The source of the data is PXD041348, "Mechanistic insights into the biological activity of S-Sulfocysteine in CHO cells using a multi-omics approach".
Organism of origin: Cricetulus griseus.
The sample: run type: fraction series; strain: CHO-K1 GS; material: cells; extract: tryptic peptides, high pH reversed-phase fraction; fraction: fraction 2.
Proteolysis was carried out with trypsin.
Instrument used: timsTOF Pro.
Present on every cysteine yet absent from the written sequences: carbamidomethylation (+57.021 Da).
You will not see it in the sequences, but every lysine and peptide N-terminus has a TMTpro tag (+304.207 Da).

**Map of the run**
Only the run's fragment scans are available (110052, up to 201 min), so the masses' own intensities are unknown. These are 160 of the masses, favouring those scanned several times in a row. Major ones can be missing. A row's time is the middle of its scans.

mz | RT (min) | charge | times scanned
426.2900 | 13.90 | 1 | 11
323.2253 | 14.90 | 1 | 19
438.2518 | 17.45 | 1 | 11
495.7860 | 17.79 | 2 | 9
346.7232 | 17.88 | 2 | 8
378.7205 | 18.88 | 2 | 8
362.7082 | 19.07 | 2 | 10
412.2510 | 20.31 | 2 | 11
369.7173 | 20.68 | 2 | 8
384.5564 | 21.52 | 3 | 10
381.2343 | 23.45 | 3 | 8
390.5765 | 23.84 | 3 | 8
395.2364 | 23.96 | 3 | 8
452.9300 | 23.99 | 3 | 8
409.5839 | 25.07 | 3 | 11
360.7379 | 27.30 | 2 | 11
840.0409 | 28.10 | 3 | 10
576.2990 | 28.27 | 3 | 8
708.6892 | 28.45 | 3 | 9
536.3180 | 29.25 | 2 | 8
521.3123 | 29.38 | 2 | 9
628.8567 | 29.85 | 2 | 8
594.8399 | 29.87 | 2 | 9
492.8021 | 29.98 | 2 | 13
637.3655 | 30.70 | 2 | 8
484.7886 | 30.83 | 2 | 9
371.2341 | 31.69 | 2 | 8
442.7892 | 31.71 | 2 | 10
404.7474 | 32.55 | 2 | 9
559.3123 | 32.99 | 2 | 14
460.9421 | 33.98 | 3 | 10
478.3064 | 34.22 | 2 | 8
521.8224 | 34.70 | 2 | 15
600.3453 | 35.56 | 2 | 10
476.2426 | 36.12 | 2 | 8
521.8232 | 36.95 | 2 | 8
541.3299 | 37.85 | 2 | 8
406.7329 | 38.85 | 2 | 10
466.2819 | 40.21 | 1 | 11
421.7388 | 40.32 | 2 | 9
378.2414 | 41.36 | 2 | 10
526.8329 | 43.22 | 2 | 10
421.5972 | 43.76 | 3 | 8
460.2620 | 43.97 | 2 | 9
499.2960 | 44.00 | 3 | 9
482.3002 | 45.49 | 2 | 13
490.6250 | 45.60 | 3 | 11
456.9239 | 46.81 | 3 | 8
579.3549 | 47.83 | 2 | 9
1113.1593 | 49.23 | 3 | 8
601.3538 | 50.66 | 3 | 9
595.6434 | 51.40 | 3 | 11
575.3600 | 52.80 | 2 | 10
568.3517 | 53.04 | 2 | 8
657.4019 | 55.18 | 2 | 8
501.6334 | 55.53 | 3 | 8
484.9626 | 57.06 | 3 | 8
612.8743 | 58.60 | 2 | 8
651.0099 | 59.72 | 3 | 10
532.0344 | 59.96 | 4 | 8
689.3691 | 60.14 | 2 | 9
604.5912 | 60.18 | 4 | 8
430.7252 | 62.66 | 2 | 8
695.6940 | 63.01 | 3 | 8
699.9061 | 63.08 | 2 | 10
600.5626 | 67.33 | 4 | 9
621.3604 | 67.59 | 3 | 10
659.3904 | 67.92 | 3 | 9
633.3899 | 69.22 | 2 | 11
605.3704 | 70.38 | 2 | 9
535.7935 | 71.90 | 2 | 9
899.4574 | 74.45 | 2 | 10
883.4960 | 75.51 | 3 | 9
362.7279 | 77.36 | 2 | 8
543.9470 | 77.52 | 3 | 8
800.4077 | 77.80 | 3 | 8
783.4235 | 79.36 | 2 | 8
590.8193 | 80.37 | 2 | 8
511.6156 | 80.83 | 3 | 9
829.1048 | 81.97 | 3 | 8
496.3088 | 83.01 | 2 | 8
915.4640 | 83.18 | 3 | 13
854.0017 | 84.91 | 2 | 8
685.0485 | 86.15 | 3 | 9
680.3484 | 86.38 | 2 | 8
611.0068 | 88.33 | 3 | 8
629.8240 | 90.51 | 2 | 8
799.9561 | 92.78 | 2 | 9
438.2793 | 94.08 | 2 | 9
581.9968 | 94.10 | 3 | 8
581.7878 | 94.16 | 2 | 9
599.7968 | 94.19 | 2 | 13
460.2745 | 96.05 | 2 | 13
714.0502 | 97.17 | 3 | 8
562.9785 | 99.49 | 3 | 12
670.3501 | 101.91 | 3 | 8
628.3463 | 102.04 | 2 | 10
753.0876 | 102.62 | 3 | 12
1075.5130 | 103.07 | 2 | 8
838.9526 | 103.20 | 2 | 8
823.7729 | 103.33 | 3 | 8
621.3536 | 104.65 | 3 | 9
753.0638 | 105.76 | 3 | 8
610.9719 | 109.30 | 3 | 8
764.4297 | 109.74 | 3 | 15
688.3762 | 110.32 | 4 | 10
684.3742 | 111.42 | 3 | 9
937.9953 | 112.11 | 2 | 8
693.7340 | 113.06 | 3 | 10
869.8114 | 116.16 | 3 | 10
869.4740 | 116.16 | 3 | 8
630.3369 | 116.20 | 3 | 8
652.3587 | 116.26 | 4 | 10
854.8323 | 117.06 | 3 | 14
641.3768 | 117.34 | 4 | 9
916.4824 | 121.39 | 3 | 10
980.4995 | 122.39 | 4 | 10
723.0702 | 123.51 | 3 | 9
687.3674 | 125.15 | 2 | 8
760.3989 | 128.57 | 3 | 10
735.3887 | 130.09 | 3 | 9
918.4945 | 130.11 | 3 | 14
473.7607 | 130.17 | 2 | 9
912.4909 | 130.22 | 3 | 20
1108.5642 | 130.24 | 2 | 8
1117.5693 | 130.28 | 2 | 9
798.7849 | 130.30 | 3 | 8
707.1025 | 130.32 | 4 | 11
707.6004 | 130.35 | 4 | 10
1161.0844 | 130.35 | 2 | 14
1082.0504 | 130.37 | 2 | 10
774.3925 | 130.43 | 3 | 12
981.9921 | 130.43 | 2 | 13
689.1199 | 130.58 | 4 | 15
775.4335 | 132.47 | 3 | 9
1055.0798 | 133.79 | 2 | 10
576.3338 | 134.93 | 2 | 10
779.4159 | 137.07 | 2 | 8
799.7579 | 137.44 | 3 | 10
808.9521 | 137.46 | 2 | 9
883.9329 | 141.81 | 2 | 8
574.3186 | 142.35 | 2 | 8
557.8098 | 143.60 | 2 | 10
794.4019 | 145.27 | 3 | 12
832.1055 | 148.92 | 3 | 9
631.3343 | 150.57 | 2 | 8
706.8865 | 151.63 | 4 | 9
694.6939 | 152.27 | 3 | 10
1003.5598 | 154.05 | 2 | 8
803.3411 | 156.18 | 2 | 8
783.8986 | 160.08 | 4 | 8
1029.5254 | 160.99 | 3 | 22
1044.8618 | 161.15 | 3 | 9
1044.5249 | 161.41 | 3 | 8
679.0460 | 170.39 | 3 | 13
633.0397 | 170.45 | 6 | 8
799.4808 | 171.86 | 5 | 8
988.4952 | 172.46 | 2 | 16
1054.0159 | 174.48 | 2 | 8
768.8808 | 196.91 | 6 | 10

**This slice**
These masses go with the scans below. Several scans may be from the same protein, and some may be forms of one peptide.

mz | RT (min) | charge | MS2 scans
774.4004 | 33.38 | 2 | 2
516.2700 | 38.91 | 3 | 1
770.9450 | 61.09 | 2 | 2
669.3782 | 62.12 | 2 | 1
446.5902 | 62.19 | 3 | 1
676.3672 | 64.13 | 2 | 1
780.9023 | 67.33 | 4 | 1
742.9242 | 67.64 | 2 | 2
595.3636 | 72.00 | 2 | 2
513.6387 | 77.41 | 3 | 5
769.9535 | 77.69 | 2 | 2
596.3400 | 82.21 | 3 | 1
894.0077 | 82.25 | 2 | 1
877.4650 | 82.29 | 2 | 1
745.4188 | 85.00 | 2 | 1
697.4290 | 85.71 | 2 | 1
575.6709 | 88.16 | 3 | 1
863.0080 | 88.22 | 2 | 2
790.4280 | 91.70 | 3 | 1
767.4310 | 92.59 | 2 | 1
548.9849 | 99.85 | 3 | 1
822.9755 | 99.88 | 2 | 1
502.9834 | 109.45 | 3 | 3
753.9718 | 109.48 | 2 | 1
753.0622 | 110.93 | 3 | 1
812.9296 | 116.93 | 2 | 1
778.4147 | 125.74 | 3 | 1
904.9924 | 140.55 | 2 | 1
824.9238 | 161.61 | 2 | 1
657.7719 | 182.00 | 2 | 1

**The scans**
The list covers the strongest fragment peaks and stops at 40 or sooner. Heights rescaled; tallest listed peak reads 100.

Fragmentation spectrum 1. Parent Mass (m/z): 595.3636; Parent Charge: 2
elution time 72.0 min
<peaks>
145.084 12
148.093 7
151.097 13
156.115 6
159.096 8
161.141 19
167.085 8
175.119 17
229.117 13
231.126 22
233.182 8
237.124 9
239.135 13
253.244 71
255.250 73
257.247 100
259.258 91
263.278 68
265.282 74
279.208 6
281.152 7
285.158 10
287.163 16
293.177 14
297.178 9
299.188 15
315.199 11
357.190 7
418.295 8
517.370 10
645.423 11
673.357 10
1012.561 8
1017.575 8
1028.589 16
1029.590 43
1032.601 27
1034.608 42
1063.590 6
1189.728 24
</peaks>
Interpreted peaks: 175.119 = y1, 673.357 = y5, 418.295 = b1, 517.370 = b2, 645.423 = b3
Leading candidate: LVQEQIR (0.60) or LVQEQLR (0.25)
Source protein: DnaJ homolog subfamily C member 17 (Dnajc17, G3HYR8)

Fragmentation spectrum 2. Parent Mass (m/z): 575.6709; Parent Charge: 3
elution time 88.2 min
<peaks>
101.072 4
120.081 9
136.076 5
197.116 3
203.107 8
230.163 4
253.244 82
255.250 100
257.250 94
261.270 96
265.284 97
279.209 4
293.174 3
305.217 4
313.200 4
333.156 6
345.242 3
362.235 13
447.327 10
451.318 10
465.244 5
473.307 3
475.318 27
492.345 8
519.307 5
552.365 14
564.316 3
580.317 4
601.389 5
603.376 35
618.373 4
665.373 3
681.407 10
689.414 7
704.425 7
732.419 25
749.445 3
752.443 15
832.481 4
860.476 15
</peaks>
Interpreted peaks: 451.318 = y1, 552.365 = y2, 681.407 = y3, 752.443 = y4, 362.235 = b1, 475.318 = b2, 603.376 = b3, 732.419 = b4, 860.476 = b5, 447.327 = a2, 704.425 = a4, 832.481 = a5, 101.072 = imm. Q
Leading candidate: GLQEQIAETK (0.99)
Source protein: GRIP and coiled-coil domain-containing protein 1 (Gcc1, G3GZ80)

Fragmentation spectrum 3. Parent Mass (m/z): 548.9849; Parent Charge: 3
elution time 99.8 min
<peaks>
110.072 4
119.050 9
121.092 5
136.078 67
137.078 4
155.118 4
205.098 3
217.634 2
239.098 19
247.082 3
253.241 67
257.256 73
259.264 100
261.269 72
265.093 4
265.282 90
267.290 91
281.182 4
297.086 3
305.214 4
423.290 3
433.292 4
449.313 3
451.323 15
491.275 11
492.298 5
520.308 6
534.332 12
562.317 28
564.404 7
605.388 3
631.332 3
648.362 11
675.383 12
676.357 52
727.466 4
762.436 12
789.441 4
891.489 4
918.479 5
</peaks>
Interpreted peaks: 451.323 = y1, 564.404 = y2, 727.466 = y3, 491.275 = b2, 562.317 = b3, 676.357 = b4, 789.441 = b5, 918.479 = b6, 648.362 = a4, 136.078 = imm. Y, 305.214 = cleaved tag
Leading candidate: EGANLEYLK (0.99)
Source protein: GRIP and coiled-coil domain-containing protein 1 (Gcc1, G3GZ80)

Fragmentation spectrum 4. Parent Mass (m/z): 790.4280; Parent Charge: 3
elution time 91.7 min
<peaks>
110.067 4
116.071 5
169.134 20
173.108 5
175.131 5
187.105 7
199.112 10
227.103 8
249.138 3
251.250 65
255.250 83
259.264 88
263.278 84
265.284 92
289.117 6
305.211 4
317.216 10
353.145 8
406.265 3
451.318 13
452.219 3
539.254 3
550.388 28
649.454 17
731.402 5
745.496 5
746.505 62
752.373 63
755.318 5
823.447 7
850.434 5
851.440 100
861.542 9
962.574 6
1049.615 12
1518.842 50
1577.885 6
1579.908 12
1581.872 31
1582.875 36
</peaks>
Interpreted peaks: 451.318 = y1, 550.388 = y2, 649.454 = y3, 746.505 = y4, 861.542 = y5, 962.574 = y6, 1049.615 = y7, 1518.842 = y12, 406.265 = b1, 752.373 = b5, 851.440 = b6, 823.447 = a6, 305.211 = cleaved tag
Leading candidate: TSSGDVPEGSVSTDPVVK (0.99)
Source protein: WASH complex subunit 4 (Washc4, A0A8C2LGZ2)

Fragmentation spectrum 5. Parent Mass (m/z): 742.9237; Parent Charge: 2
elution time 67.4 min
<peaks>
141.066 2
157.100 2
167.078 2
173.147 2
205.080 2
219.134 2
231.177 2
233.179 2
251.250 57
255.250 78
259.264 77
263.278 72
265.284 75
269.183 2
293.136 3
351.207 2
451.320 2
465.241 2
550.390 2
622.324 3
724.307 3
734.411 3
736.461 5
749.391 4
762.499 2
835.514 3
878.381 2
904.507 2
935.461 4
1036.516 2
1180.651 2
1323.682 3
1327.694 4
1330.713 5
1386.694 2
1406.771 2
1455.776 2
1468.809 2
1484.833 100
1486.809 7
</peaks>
Interpreted peaks: 451.320 = y1, 550.390 = y2, 736.461 = y4, 835.514 = y5, 465.241 = b1, 749.391 = b4, 935.461 = b6, 622.324 = a3, 734.411 = precursor-NH3^2+, 1484.833 = precursor
Leading candidate: CNAVGEVK (0.90)
Source protein: TGF-beta receptor type-2 (Tgfbr2, G3GV87)

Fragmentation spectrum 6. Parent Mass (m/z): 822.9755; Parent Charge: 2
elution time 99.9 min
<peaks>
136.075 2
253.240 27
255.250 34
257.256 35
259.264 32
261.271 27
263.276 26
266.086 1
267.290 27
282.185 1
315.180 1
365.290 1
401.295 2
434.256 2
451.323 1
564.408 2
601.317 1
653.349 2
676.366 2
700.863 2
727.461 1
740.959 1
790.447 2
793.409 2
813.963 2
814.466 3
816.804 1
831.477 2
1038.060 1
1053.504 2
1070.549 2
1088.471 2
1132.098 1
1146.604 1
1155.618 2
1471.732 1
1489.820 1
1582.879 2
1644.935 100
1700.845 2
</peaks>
Same neutral mass as scan 3, at another charge and at about the same time. Shared peaks include that scan's b4, y1, y2 and y3.
Interpreted peaks: 451.323 = y1, 564.408 = y2, 727.461 = y3, 434.256 = b1, 676.366 = b4, 813.963 = precursor-H2O^2+, 814.466 = precursor-NH3^2+, 136.075 = imm. Y
Leading candidate: EGANLEYLK (0.85)
Source protein: GRIP and coiled-coil domain-containing protein 1 (Gcc1, G3GZ80)

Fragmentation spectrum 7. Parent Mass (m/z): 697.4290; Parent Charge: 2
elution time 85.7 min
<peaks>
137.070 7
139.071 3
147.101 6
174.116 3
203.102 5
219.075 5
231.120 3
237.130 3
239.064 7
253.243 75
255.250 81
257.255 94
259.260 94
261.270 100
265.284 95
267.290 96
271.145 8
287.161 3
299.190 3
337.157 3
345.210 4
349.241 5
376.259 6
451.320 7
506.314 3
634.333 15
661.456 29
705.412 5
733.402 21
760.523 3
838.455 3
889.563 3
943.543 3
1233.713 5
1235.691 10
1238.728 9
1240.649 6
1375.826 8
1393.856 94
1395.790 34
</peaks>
Interpreted peaks: 451.320 = y1, 661.456 = y3, 760.523 = y4, 889.563 = y5, 634.333 = b3, 733.402 = b4, 943.543 = b6, 705.412 = a4, 1393.856 = precursor
Leading candidate: AEEVPLK (0.80)
Source protein: Insulin-like growth factor 2 mRNA-binding protein 2 (Igf2bp2, A0A9J7FV91), if the peptide is right

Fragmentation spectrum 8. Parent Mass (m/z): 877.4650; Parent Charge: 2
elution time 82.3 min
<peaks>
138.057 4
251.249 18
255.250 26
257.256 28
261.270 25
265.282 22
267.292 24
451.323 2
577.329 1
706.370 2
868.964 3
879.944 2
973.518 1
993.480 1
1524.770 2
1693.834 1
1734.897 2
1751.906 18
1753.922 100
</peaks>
Interpreted peaks: 451.323 = y1, 577.329 = b3, 706.370 = b4, 993.480 = b7, 973.518 = y5-H2O, 868.964 = precursor-NH3^2+, 1753.922 = precursor
Leading candidate: NSAEGTEYFK (0.90)
Source protein: WASH complex subunit 4 (Washc4, A0A8C2LGZ2)

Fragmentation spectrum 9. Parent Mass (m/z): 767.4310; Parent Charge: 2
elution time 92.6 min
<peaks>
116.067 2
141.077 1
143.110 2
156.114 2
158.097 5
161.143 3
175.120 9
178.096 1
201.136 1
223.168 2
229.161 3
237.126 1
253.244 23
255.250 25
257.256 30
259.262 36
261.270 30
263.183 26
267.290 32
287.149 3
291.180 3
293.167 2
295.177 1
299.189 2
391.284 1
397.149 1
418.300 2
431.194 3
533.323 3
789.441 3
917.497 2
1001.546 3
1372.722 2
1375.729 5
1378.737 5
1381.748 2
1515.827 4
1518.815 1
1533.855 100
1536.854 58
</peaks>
Interpreted peaks: 175.120 = y1, 1001.546 = y8, 418.300 = b1, 533.323 = b2, 789.441 = b4, 917.497 = b5, 1533.855 = precursor
Leading candidate: LDQQQLSELR (0.90)
Source protein: Protein Hook homolog 2 isoform X1 (Hook2, A0A9J7GU32)

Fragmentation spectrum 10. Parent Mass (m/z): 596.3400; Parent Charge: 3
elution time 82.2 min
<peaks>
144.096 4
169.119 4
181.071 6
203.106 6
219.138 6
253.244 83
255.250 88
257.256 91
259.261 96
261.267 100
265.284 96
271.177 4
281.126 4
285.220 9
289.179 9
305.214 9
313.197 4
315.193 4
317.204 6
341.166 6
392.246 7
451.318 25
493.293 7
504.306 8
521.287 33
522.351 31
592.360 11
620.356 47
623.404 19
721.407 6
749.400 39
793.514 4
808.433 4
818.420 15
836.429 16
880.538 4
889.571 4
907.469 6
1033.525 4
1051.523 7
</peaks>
Interpreted peaks: 451.318 = y1, 522.351 = y2, 623.404 = y3, 793.514 = y5, 880.538 = y6, 392.246 = b1, 521.287 = b2, 620.356 = b3, 749.400 = b4, 836.429 = b5, 907.469 = b6, 1051.523 = b8, 818.420 = b5-H2O, 493.293 = a2, 592.360 = a3, 721.407 = a4, 808.433 = a5, 305.214 = cleaved tag
Leading candidate: SEVESASGLTAK (0.99)
Source protein: Protein Hook homolog 2 isoform X1 (Hook2, A0A9J7GU32)

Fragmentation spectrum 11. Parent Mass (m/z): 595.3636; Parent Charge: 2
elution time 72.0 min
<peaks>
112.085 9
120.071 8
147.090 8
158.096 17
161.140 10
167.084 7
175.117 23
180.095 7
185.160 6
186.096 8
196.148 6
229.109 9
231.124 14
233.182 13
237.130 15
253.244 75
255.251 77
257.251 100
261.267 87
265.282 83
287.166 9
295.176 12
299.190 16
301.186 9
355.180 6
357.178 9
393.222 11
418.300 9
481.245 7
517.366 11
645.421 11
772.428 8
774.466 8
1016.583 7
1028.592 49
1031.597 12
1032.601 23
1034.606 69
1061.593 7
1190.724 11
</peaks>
Interpreted peaks: 175.117 = y1, 772.428 = y6, 418.300 = b1, 517.366 = b2, 645.421 = b3, 774.466 = b4, 112.085 = imm. R-NH3
Leading candidate: LVQEQIR (0.60) or LVQEQLR (0.30)
Source protein: DnaJ homolog subfamily C member 17 (Dnajc17, G3HYR8)

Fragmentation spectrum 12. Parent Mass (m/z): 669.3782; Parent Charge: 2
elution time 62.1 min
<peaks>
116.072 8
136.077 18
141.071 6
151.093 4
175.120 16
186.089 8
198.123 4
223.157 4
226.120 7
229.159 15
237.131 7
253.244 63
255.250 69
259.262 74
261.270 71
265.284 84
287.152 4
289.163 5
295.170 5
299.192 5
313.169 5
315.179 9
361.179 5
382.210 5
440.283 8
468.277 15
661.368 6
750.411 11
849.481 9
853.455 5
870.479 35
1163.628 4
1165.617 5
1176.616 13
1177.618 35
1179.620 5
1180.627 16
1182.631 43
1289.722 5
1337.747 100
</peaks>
Interpreted peaks: 175.120 = y1, 870.479 = y8, 468.277 = b1, 750.411 = b4, 849.481 = b5, 1163.628 = b8, 853.455 = y8-NH3, 440.283 = a1, 1337.747 = precursor, 136.077 = imm. Y
Leading candidate: YPQGVVSQR (0.90)
Source protein: Insulin-like growth factor 2 mRNA-binding protein 2 (Igf2bp2, A0A9J7FV91)

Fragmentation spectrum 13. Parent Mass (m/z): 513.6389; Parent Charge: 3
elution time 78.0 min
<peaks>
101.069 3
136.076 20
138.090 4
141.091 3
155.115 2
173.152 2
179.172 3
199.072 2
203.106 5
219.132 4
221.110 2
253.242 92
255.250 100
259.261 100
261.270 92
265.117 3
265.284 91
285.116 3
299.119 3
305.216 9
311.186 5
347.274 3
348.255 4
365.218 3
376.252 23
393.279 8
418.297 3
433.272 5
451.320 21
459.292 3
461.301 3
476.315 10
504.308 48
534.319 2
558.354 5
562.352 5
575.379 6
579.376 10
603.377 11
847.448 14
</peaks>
Interpreted peaks: 451.320 = y1, 579.376 = y2, 376.252 = b1, 504.308 = b2, 603.377 = b3, 847.448 = b5, 562.352 = y2-NH3, 348.255 = a1, 476.315 = a2, 575.379 = a3, 305.216 = cleaved tag
Leading candidate: AQVEDLQK (0.99)
Source protein: Protein Hook homolog 2 isoform X1 (Hook2, A0A9J7GU32)

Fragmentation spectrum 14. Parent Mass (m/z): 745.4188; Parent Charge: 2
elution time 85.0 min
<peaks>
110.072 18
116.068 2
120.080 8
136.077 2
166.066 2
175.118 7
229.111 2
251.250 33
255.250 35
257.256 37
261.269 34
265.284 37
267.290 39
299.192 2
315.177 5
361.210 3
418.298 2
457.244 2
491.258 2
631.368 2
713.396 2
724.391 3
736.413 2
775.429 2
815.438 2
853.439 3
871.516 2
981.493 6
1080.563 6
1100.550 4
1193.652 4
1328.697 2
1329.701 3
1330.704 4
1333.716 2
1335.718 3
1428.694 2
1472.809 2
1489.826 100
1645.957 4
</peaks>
Interpreted peaks: 175.118 = y1, 815.438 = y7, 418.298 = b1, 736.413 = precursor-H2O^2+, 1489.826 = precursor
Leading candidate: LQELQQEAAR (0.90)
Source protein: GRIP and coiled-coil domain-containing protein 1 (Gcc1, G3GZ80)

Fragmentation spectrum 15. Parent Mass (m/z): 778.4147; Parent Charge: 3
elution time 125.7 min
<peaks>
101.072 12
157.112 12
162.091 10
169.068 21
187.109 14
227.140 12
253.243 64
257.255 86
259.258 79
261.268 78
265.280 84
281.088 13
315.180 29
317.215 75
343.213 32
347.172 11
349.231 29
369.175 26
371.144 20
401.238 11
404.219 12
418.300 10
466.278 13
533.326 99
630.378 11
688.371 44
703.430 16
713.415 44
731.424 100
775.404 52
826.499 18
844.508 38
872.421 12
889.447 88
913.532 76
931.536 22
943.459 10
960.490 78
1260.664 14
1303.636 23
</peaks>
Interpreted peaks: 404.219 = y4, 688.371 = y7, 775.404 = y8, 889.447 = y9, 960.490 = y10, 1303.636 = y13, 418.300 = b1, 533.326 = b2, 630.378 = b3, 731.424 = b4, 844.508 = b5, 931.536 = b6, 1260.664 = b9, 872.421 = y9-NH3, 943.459 = y10-NH3, 713.415 = b4-H2O, 826.499 = b5-H2O, 913.532 = b6-H2O, 703.430 = a4, 187.109 = internal SV, 401.238 = internal TLSV, 101.072 = imm. Q
Leading candidate: LDPTLSVDDLANSGQVGTAR (0.99)
Source protein: TGF-beta receptor type-2 (Tgfbr2, G3GV87)

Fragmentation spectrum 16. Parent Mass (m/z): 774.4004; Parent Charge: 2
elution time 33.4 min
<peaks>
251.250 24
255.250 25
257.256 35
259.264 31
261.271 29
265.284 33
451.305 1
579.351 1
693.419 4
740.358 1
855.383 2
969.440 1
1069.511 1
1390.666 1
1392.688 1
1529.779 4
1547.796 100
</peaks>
Interpreted peaks: 693.419 = y3, 1069.511 = y6, 740.358 = b4, 855.383 = b5, 969.440 = b6, 1547.796 = precursor
Leading candidate: SSTCDNQK (0.90)
Source protein: TGF-beta receptor type-2 (Tgfbr2, G3GV87)

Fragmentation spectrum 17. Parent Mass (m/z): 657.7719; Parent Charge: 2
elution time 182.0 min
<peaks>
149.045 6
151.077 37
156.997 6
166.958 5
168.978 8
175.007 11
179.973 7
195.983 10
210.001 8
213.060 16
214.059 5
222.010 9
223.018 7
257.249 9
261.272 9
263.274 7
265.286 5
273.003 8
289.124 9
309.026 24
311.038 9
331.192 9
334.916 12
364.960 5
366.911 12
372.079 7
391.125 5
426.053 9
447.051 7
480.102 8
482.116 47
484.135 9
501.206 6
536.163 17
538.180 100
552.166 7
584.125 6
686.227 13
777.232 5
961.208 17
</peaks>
Interpreted peaks: no assignments
Leading candidate: no reliable match

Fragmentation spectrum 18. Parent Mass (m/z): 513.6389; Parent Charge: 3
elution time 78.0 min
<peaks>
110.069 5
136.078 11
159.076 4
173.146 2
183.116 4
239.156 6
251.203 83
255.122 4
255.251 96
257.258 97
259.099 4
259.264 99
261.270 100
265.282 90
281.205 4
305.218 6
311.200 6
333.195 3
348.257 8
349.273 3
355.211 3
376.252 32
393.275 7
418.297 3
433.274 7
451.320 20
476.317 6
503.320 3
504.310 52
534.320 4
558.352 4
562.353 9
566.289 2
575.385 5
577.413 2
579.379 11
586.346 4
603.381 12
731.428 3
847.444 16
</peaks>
Same precursor as scan 13 and at about the same time. Shared peaks include scan 13's b1, b2, b3, b5, y1 and y2.
Interpreted peaks: 451.320 = y1, 579.379 = y2, 376.252 = b1, 504.310 = b2, 603.381 = b3, 847.444 = b5, 562.353 = y2-NH3, 348.257 = a1, 476.317 = a2, 575.385 = a3
Leading candidate: AQVEDLQK (0.99)
Source protein: Protein Hook homolog 2 isoform X1 (Hook2, A0A9J7GU32)

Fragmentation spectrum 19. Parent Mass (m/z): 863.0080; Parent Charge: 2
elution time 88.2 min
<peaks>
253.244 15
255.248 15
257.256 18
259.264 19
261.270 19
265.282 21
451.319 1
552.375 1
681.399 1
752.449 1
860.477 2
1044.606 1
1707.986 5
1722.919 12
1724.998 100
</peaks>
The same neutral mass as scan 2, at another charge and at about the same time. Recurring here: that scan's b5, y1, y2, y3 and y4.
Interpreted peaks: 451.319 = y1, 552.375 = y2, 681.399 = y3, 752.449 = y4, 860.477 = b5, 1044.606 = b7, 1724.998 = precursor
Leading candidate: GLQEQIAETK (0.90)
Source protein: GRIP and coiled-coil domain-containing protein 1 (Gcc1, G3GZ80)

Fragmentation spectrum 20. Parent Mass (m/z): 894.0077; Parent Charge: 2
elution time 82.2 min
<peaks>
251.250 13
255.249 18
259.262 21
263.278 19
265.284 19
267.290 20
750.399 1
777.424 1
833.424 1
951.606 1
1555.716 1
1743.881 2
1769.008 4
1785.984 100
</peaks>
Interpreted peaks: no assignments
Leading candidate: SEVESASGLTAK (0.60)
Source protein: Protein Hook homolog 2 isoform X1 (Hook2, A0A9J7GU32), if the peptide is right

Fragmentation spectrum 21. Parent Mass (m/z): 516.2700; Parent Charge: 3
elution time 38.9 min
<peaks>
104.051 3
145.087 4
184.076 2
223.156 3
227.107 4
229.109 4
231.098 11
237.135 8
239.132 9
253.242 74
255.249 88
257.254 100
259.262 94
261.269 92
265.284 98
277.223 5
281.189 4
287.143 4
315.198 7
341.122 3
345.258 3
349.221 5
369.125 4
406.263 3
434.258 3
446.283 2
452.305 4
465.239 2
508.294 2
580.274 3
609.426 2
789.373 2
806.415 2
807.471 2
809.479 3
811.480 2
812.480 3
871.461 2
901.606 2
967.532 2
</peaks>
Interpreted peaks: 967.532 = y5, 465.239 = b1, 580.274 = b2, 104.051 = imm. M
Leading candidate: CDMNDKR (0.80)
Source protein: small monomeric GTPase (Rab8b, G3H515), if the peptide is right

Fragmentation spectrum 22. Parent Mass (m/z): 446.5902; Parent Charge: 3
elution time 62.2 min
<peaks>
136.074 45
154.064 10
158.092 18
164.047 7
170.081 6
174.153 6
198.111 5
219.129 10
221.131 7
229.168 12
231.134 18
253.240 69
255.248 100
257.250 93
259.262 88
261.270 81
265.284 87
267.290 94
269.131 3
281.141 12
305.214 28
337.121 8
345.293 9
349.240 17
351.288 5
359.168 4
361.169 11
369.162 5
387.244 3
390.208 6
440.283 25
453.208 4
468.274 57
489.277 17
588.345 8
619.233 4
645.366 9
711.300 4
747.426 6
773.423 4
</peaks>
Interpreted peaks: 390.208 = y3, 489.277 = y4, 588.345 = y5, 645.366 = y6, 773.423 = y7, 468.274 = b1, 158.092 = y1-NH3, 440.283 = a1, 136.074 = imm. Y, 305.214 = cleaved tag
Leading candidate: YPQGVVSQR (0.99)
Source protein: Insulin-like growth factor 2 mRNA-binding protein 2 (Igf2bp2, A0A9J7FV91)

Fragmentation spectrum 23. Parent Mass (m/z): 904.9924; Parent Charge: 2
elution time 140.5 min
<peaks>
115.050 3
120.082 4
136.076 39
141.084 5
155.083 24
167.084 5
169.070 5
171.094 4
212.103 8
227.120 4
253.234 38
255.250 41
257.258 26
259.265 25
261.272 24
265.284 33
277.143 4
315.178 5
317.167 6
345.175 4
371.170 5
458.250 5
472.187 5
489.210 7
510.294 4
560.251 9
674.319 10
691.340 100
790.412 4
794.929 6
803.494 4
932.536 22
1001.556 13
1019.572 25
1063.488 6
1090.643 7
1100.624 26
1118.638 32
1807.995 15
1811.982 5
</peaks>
Interpreted peaks: 691.340 = y7, 790.412 = y8, 803.494 = b5, 932.536 = b6, 1019.572 = b7, 1118.638 = b8, 674.319 = y7-NH3, 1001.556 = b7-H2O, 1100.624 = b8-H2O, 1090.643 = a8, 115.050 = internal GG, 155.083 = internal PG, 212.103 = internal PGG, 489.210 = internal PGGYN, 136.076 = imm. Y
Leading candidate: ALSNLESVPGGYNAL (0.80)
Source protein: Ubiquilin-4 (Ubqln4, A0A8C2ML72), if the peptide is right

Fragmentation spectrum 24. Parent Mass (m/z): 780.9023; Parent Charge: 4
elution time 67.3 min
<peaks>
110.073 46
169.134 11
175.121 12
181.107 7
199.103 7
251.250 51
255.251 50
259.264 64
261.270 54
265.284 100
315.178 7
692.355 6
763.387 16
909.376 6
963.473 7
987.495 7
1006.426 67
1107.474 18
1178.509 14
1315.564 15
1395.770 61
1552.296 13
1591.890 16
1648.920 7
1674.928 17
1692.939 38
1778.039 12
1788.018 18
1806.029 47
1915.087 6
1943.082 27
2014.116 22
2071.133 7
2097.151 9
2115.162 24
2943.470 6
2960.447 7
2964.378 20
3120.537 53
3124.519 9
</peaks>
Interpreted peaks: 175.121 = y1, 909.376 = y8, 1006.426 = y9, 1107.474 = y10, 1178.509 = y11, 1315.564 = y12, 692.355 = b4, 763.387 = b5, 963.473 = b7, 1395.770 = b8, 1591.890 = b10, 1692.939 = b11, 1806.029 = b12, 1943.082 = b13, 2014.116 = b14, 2115.162 = b15, 1674.928 = b11-H2O, 1788.018 = b12-H2O, 2097.151 = b15-H2O, 1778.039 = a12, 1915.087 = a13, 110.073 = imm. H
Leading candidate: ENSGAAEKPVTIHATPEGTSEACR (0.99)
Source protein: Insulin-like growth factor 2 mRNA-binding protein 2 (Igf2bp2, A0A9J7FV91)

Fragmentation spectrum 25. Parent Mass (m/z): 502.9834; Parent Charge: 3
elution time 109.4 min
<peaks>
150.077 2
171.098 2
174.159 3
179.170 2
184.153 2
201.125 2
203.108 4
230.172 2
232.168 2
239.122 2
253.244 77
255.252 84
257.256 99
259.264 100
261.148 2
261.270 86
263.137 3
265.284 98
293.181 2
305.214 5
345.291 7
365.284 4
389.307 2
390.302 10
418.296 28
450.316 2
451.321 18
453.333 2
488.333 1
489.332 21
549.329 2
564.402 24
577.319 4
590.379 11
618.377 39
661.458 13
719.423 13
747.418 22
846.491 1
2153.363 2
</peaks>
Interpreted peaks: 451.321 = y1, 564.402 = y2, 661.458 = y3, 418.296 = b1, 489.332 = b2, 618.377 = b3, 747.418 = b4, 846.491 = b5, 390.302 = a1, 590.379 = a3, 719.423 = a4, 305.214 = cleaved tag
Leading candidate: LAEEVPLK (0.99)
Source protein: Insulin-like growth factor 2 mRNA-binding protein 2 (Igf2bp2, A0A9J7FV91)

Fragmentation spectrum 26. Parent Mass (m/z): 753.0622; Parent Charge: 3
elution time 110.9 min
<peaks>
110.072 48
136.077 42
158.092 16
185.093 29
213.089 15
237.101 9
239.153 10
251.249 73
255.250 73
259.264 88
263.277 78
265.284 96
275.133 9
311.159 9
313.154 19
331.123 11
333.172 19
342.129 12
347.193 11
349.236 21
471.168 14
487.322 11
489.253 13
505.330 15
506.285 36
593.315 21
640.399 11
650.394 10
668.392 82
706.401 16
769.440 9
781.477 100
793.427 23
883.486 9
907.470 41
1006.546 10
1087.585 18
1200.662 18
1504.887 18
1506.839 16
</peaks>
Interpreted peaks: 506.285 = y4, 593.315 = y5, 706.401 = y6, 793.427 = y7, 907.470 = y8, 1006.546 = y9, 505.330 = b2, 668.392 = b3, 781.477 = b4, 158.092 = y1-NH3, 489.253 = y4-NH3, 487.322 = b2-H2O, 650.394 = b3-H2O, 640.399 = a3, 185.093 = internal SP, 213.089 = internal PD, 342.129 = internal PDE, 471.168 = internal PDEE, 110.072 = imm. H, 136.077 = imm. Y
Leading candidate: ISYIPDEEVNSLSPPHR (0.99)
Source protein: Insulin-like growth factor 2 mRNA-binding protein 2 (Igf2bp2, A0A9J7FV91)

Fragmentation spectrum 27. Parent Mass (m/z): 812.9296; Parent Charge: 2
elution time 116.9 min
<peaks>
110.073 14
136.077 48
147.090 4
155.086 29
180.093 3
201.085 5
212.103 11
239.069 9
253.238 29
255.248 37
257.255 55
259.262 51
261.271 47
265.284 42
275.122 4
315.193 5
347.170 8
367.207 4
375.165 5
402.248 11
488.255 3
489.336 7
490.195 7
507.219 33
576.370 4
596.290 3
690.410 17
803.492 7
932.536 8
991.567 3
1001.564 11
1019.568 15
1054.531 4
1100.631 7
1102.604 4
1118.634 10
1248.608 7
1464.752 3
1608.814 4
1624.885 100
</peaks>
Interpreted peaks: 507.219 = y5, 489.336 = b2, 576.370 = b3, 690.410 = b4, 803.492 = b5, 932.536 = b6, 1019.568 = b7, 1118.634 = b8, 490.195 = y5-NH3, 1001.564 = b7-H2O, 1100.631 = b8-H2O, 991.567 = a7, 212.103 = internal PGG, 375.165 = internal PGGY, 136.077 = imm. Y
Leading candidate: ALSNLESVPGGYN (0.99)
Source protein: Ubiquilin-4 (Ubqln4, A0A8C2ML72)

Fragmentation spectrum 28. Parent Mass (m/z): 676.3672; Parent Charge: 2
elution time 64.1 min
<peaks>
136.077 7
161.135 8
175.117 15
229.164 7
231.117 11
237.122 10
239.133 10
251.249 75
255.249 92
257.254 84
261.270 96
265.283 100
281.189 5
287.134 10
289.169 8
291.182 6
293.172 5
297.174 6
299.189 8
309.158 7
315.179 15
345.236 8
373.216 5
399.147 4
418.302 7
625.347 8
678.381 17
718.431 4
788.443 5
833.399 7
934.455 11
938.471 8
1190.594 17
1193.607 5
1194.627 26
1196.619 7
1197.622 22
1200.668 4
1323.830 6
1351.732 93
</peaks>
Interpreted peaks: 175.117 = y1, 833.399 = y7, 934.455 = y8, 418.302 = b1, 718.431 = b4, 287.134 = y2-NH3
Leading candidate: LTAQCVAER (0.90)
Source protein: TGF-beta receptor type-2 (Tgfbr2, G3GV87)

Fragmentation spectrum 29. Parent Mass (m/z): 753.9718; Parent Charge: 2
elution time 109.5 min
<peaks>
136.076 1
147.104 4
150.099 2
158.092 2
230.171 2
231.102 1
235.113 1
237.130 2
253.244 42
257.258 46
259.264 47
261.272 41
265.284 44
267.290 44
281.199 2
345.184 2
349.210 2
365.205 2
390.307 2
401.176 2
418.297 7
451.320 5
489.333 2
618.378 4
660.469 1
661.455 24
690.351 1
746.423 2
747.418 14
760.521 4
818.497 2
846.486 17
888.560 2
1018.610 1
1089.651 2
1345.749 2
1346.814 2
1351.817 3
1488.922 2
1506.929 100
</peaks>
Same neutral mass as scan 25, in a different charge state and at about the same time. Recurring here: that scan's b1, b2, b3, b4, b5, y1 and y3.
Interpreted peaks: 451.320 = y1, 661.455 = y3, 760.521 = y4, 1018.610 = y6, 1089.651 = y7, 418.297 = b1, 489.333 = b2, 618.378 = b3, 747.418 = b4, 846.486 = b5, 390.307 = a1, 818.497 = a5, 1506.929 = precursor
Leading candidate: LAEEVPLK (0.99)
Source protein: Insulin-like growth factor 2 mRNA-binding protein 2 (Igf2bp2, A0A9J7FV91)

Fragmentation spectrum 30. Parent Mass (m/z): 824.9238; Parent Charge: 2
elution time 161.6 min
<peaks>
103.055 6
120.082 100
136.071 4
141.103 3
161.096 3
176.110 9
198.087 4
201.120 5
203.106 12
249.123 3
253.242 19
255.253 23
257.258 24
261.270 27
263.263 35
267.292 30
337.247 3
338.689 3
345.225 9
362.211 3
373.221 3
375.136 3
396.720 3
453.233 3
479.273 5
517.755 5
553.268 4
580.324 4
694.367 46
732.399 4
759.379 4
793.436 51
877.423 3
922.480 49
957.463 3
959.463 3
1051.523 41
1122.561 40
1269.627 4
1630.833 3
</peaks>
Interpreted peaks: 479.273 = b2, 580.324 = b3, 694.367 = b4, 793.436 = b5, 922.480 = b6, 1051.523 = b7, 1122.561 = b8, 1269.627 = b9, 362.211 = y3-H2O, 249.123 = internal FT, 120.082 = imm. F
Leading candidate: SSTNVEEAFFTL (0.99)
Source protein: small monomeric GTPase (Rab8b, G3H515)

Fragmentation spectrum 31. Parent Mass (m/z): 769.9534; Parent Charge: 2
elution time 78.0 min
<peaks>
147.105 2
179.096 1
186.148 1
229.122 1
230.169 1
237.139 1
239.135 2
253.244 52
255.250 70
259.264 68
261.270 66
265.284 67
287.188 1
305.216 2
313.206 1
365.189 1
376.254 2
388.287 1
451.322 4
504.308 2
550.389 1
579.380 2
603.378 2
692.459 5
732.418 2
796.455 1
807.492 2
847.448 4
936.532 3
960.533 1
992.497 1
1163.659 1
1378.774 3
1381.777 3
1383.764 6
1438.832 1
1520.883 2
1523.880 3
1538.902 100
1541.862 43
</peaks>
The same neutral mass as scan 13, in a different charge state and at about the same time. Recurring here: that scan's b1, b2, b3, b5, y1 and y2.
Interpreted peaks: 451.322 = y1, 579.380 = y2, 692.459 = y3, 807.492 = y4, 936.532 = y5, 1163.659 = y7, 376.254 = b1, 504.308 = b2, 603.378 = b3, 732.418 = b4, 847.448 = b5, 960.533 = b6, 1538.902 = precursor, 305.216 = cleaved tag
Leading candidate: AQVEDLQK (0.90)
Source protein: Protein Hook homolog 2 isoform X1 (Hook2, A0A9J7GU32)

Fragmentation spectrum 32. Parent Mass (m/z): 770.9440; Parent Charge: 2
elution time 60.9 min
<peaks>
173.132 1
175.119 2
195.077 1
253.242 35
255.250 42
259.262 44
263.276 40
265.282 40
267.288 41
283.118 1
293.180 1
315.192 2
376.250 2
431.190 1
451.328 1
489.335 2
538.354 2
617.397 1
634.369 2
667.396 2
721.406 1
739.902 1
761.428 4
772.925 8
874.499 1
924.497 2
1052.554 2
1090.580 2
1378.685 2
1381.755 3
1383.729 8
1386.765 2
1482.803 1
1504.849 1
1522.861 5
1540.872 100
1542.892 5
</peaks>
Interpreted peaks: 451.328 = y1, 538.354 = y2, 667.396 = y3, 924.497 = y5, 1052.554 = y6, 376.250 = b1, 489.335 = b2, 617.397 = b3, 874.499 = b5, 1090.580 = b7
Leading candidate: ALQEQESK (0.90)
Source protein: Protein Hook homolog 2 isoform X1 (Hook2, A0A9J7GU32)

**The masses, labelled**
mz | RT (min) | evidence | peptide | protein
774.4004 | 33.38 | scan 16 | SSTCDNQK | Tgfbr2
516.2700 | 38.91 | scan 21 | CDMNDKR (uncertain) | Rab8b, if the peptide is right
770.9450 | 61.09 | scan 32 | ALQEQESK | Hook2
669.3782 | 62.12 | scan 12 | YPQGVVSQR | Igf2bp2
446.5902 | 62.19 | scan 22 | YPQGVVSQR | Igf2bp2
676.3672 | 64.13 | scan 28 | LTAQCVAER | Tgfbr2
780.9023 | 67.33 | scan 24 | ENSGAAEKPVTIHATPEGTSEACR | Igf2bp2
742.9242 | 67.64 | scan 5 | CNAVGEVK | Tgfbr2
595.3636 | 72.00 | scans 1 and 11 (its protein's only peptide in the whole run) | LVQEQIR (I or L uncertain) | Dnajc17 (rests on one peptide)
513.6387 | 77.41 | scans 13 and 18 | AQVEDLQK | Hook2
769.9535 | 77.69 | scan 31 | AQVEDLQK | Hook2
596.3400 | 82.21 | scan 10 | SEVESASGLTAK | Hook2
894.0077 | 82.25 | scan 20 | SEVESASGLTAK (uncertain) | Hook2, if the peptide is right
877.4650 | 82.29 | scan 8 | NSAEGTEYFK | Washc4
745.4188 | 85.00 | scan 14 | LQELQQEAAR | Gcc1
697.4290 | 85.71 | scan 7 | AEEVPLK (uncertain) | Igf2bp2, if the peptide is right
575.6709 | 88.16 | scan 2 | GLQEQIAETK | Gcc1
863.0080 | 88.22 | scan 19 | GLQEQIAETK | Gcc1
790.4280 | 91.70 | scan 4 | TSSGDVPEGSVSTDPVVK | Washc4
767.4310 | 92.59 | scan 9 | LDQQQLSELR | Hook2
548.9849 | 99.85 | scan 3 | EGANLEYLK | Gcc1
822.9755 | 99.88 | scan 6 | EGANLEYLK | Gcc1
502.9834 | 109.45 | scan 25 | LAEEVPLK | Igf2bp2
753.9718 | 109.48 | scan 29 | LAEEVPLK | Igf2bp2
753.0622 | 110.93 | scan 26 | ISYIPDEEVNSLSPPHR | Igf2bp2
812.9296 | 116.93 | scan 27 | ALSNLESVPGGYN | Ubqln4
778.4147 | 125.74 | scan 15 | LDPTLSVDDLANSGQVGTAR | Tgfbr2
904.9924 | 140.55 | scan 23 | ALSNLESVPGGYNAL (uncertain) | Ubqln4, if the peptide is right
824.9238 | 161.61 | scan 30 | SSTNVEEAFFTL | Rab8b
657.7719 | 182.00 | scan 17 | unknown | -

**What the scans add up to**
- Scans 2, 3, 6, 14 and 19: 3 peptides of GRIP and coiled-coil domain-containing protein 1 (Gcc1, G3GZ80). These scans cover residues 217-226, 320-329 and 719-727 of its 778 residues.
- Scans 4 and 8: 2 peptides of WASH complex subunit 4 (Washc4, A0A8C2LGZ2). These scans cover residues 984-993 and 1157-1174 of its 1174 residues.
- Scans 5, 15, 16 and 28: 4 peptides of TGF-beta receptor type-2 (Tgfbr2, G3GV87). These scans cover residues 83-90, 429-448, 486-493 and 554-562 of its 592 residues.
- Scans 9, 10, 13, 18, 31 and 32: 4 peptides of Protein Hook homolog 2 isoform X1 (Hook2, A0A9J7GU32). These scans cover residues 222-233 and 502-527 of its 789 residues. Scan 20 may belong here too.
- Scans 12, 22, 24, 25, 26 and 29: 4 peptides of Insulin-like growth factor 2 mRNA-binding protein 2 (Igf2bp2, A0A9J7FV91). These scans cover residues 152-168, 232-255, 270-277 and 610-618 of its 620 residues. Scan 7 may belong here too.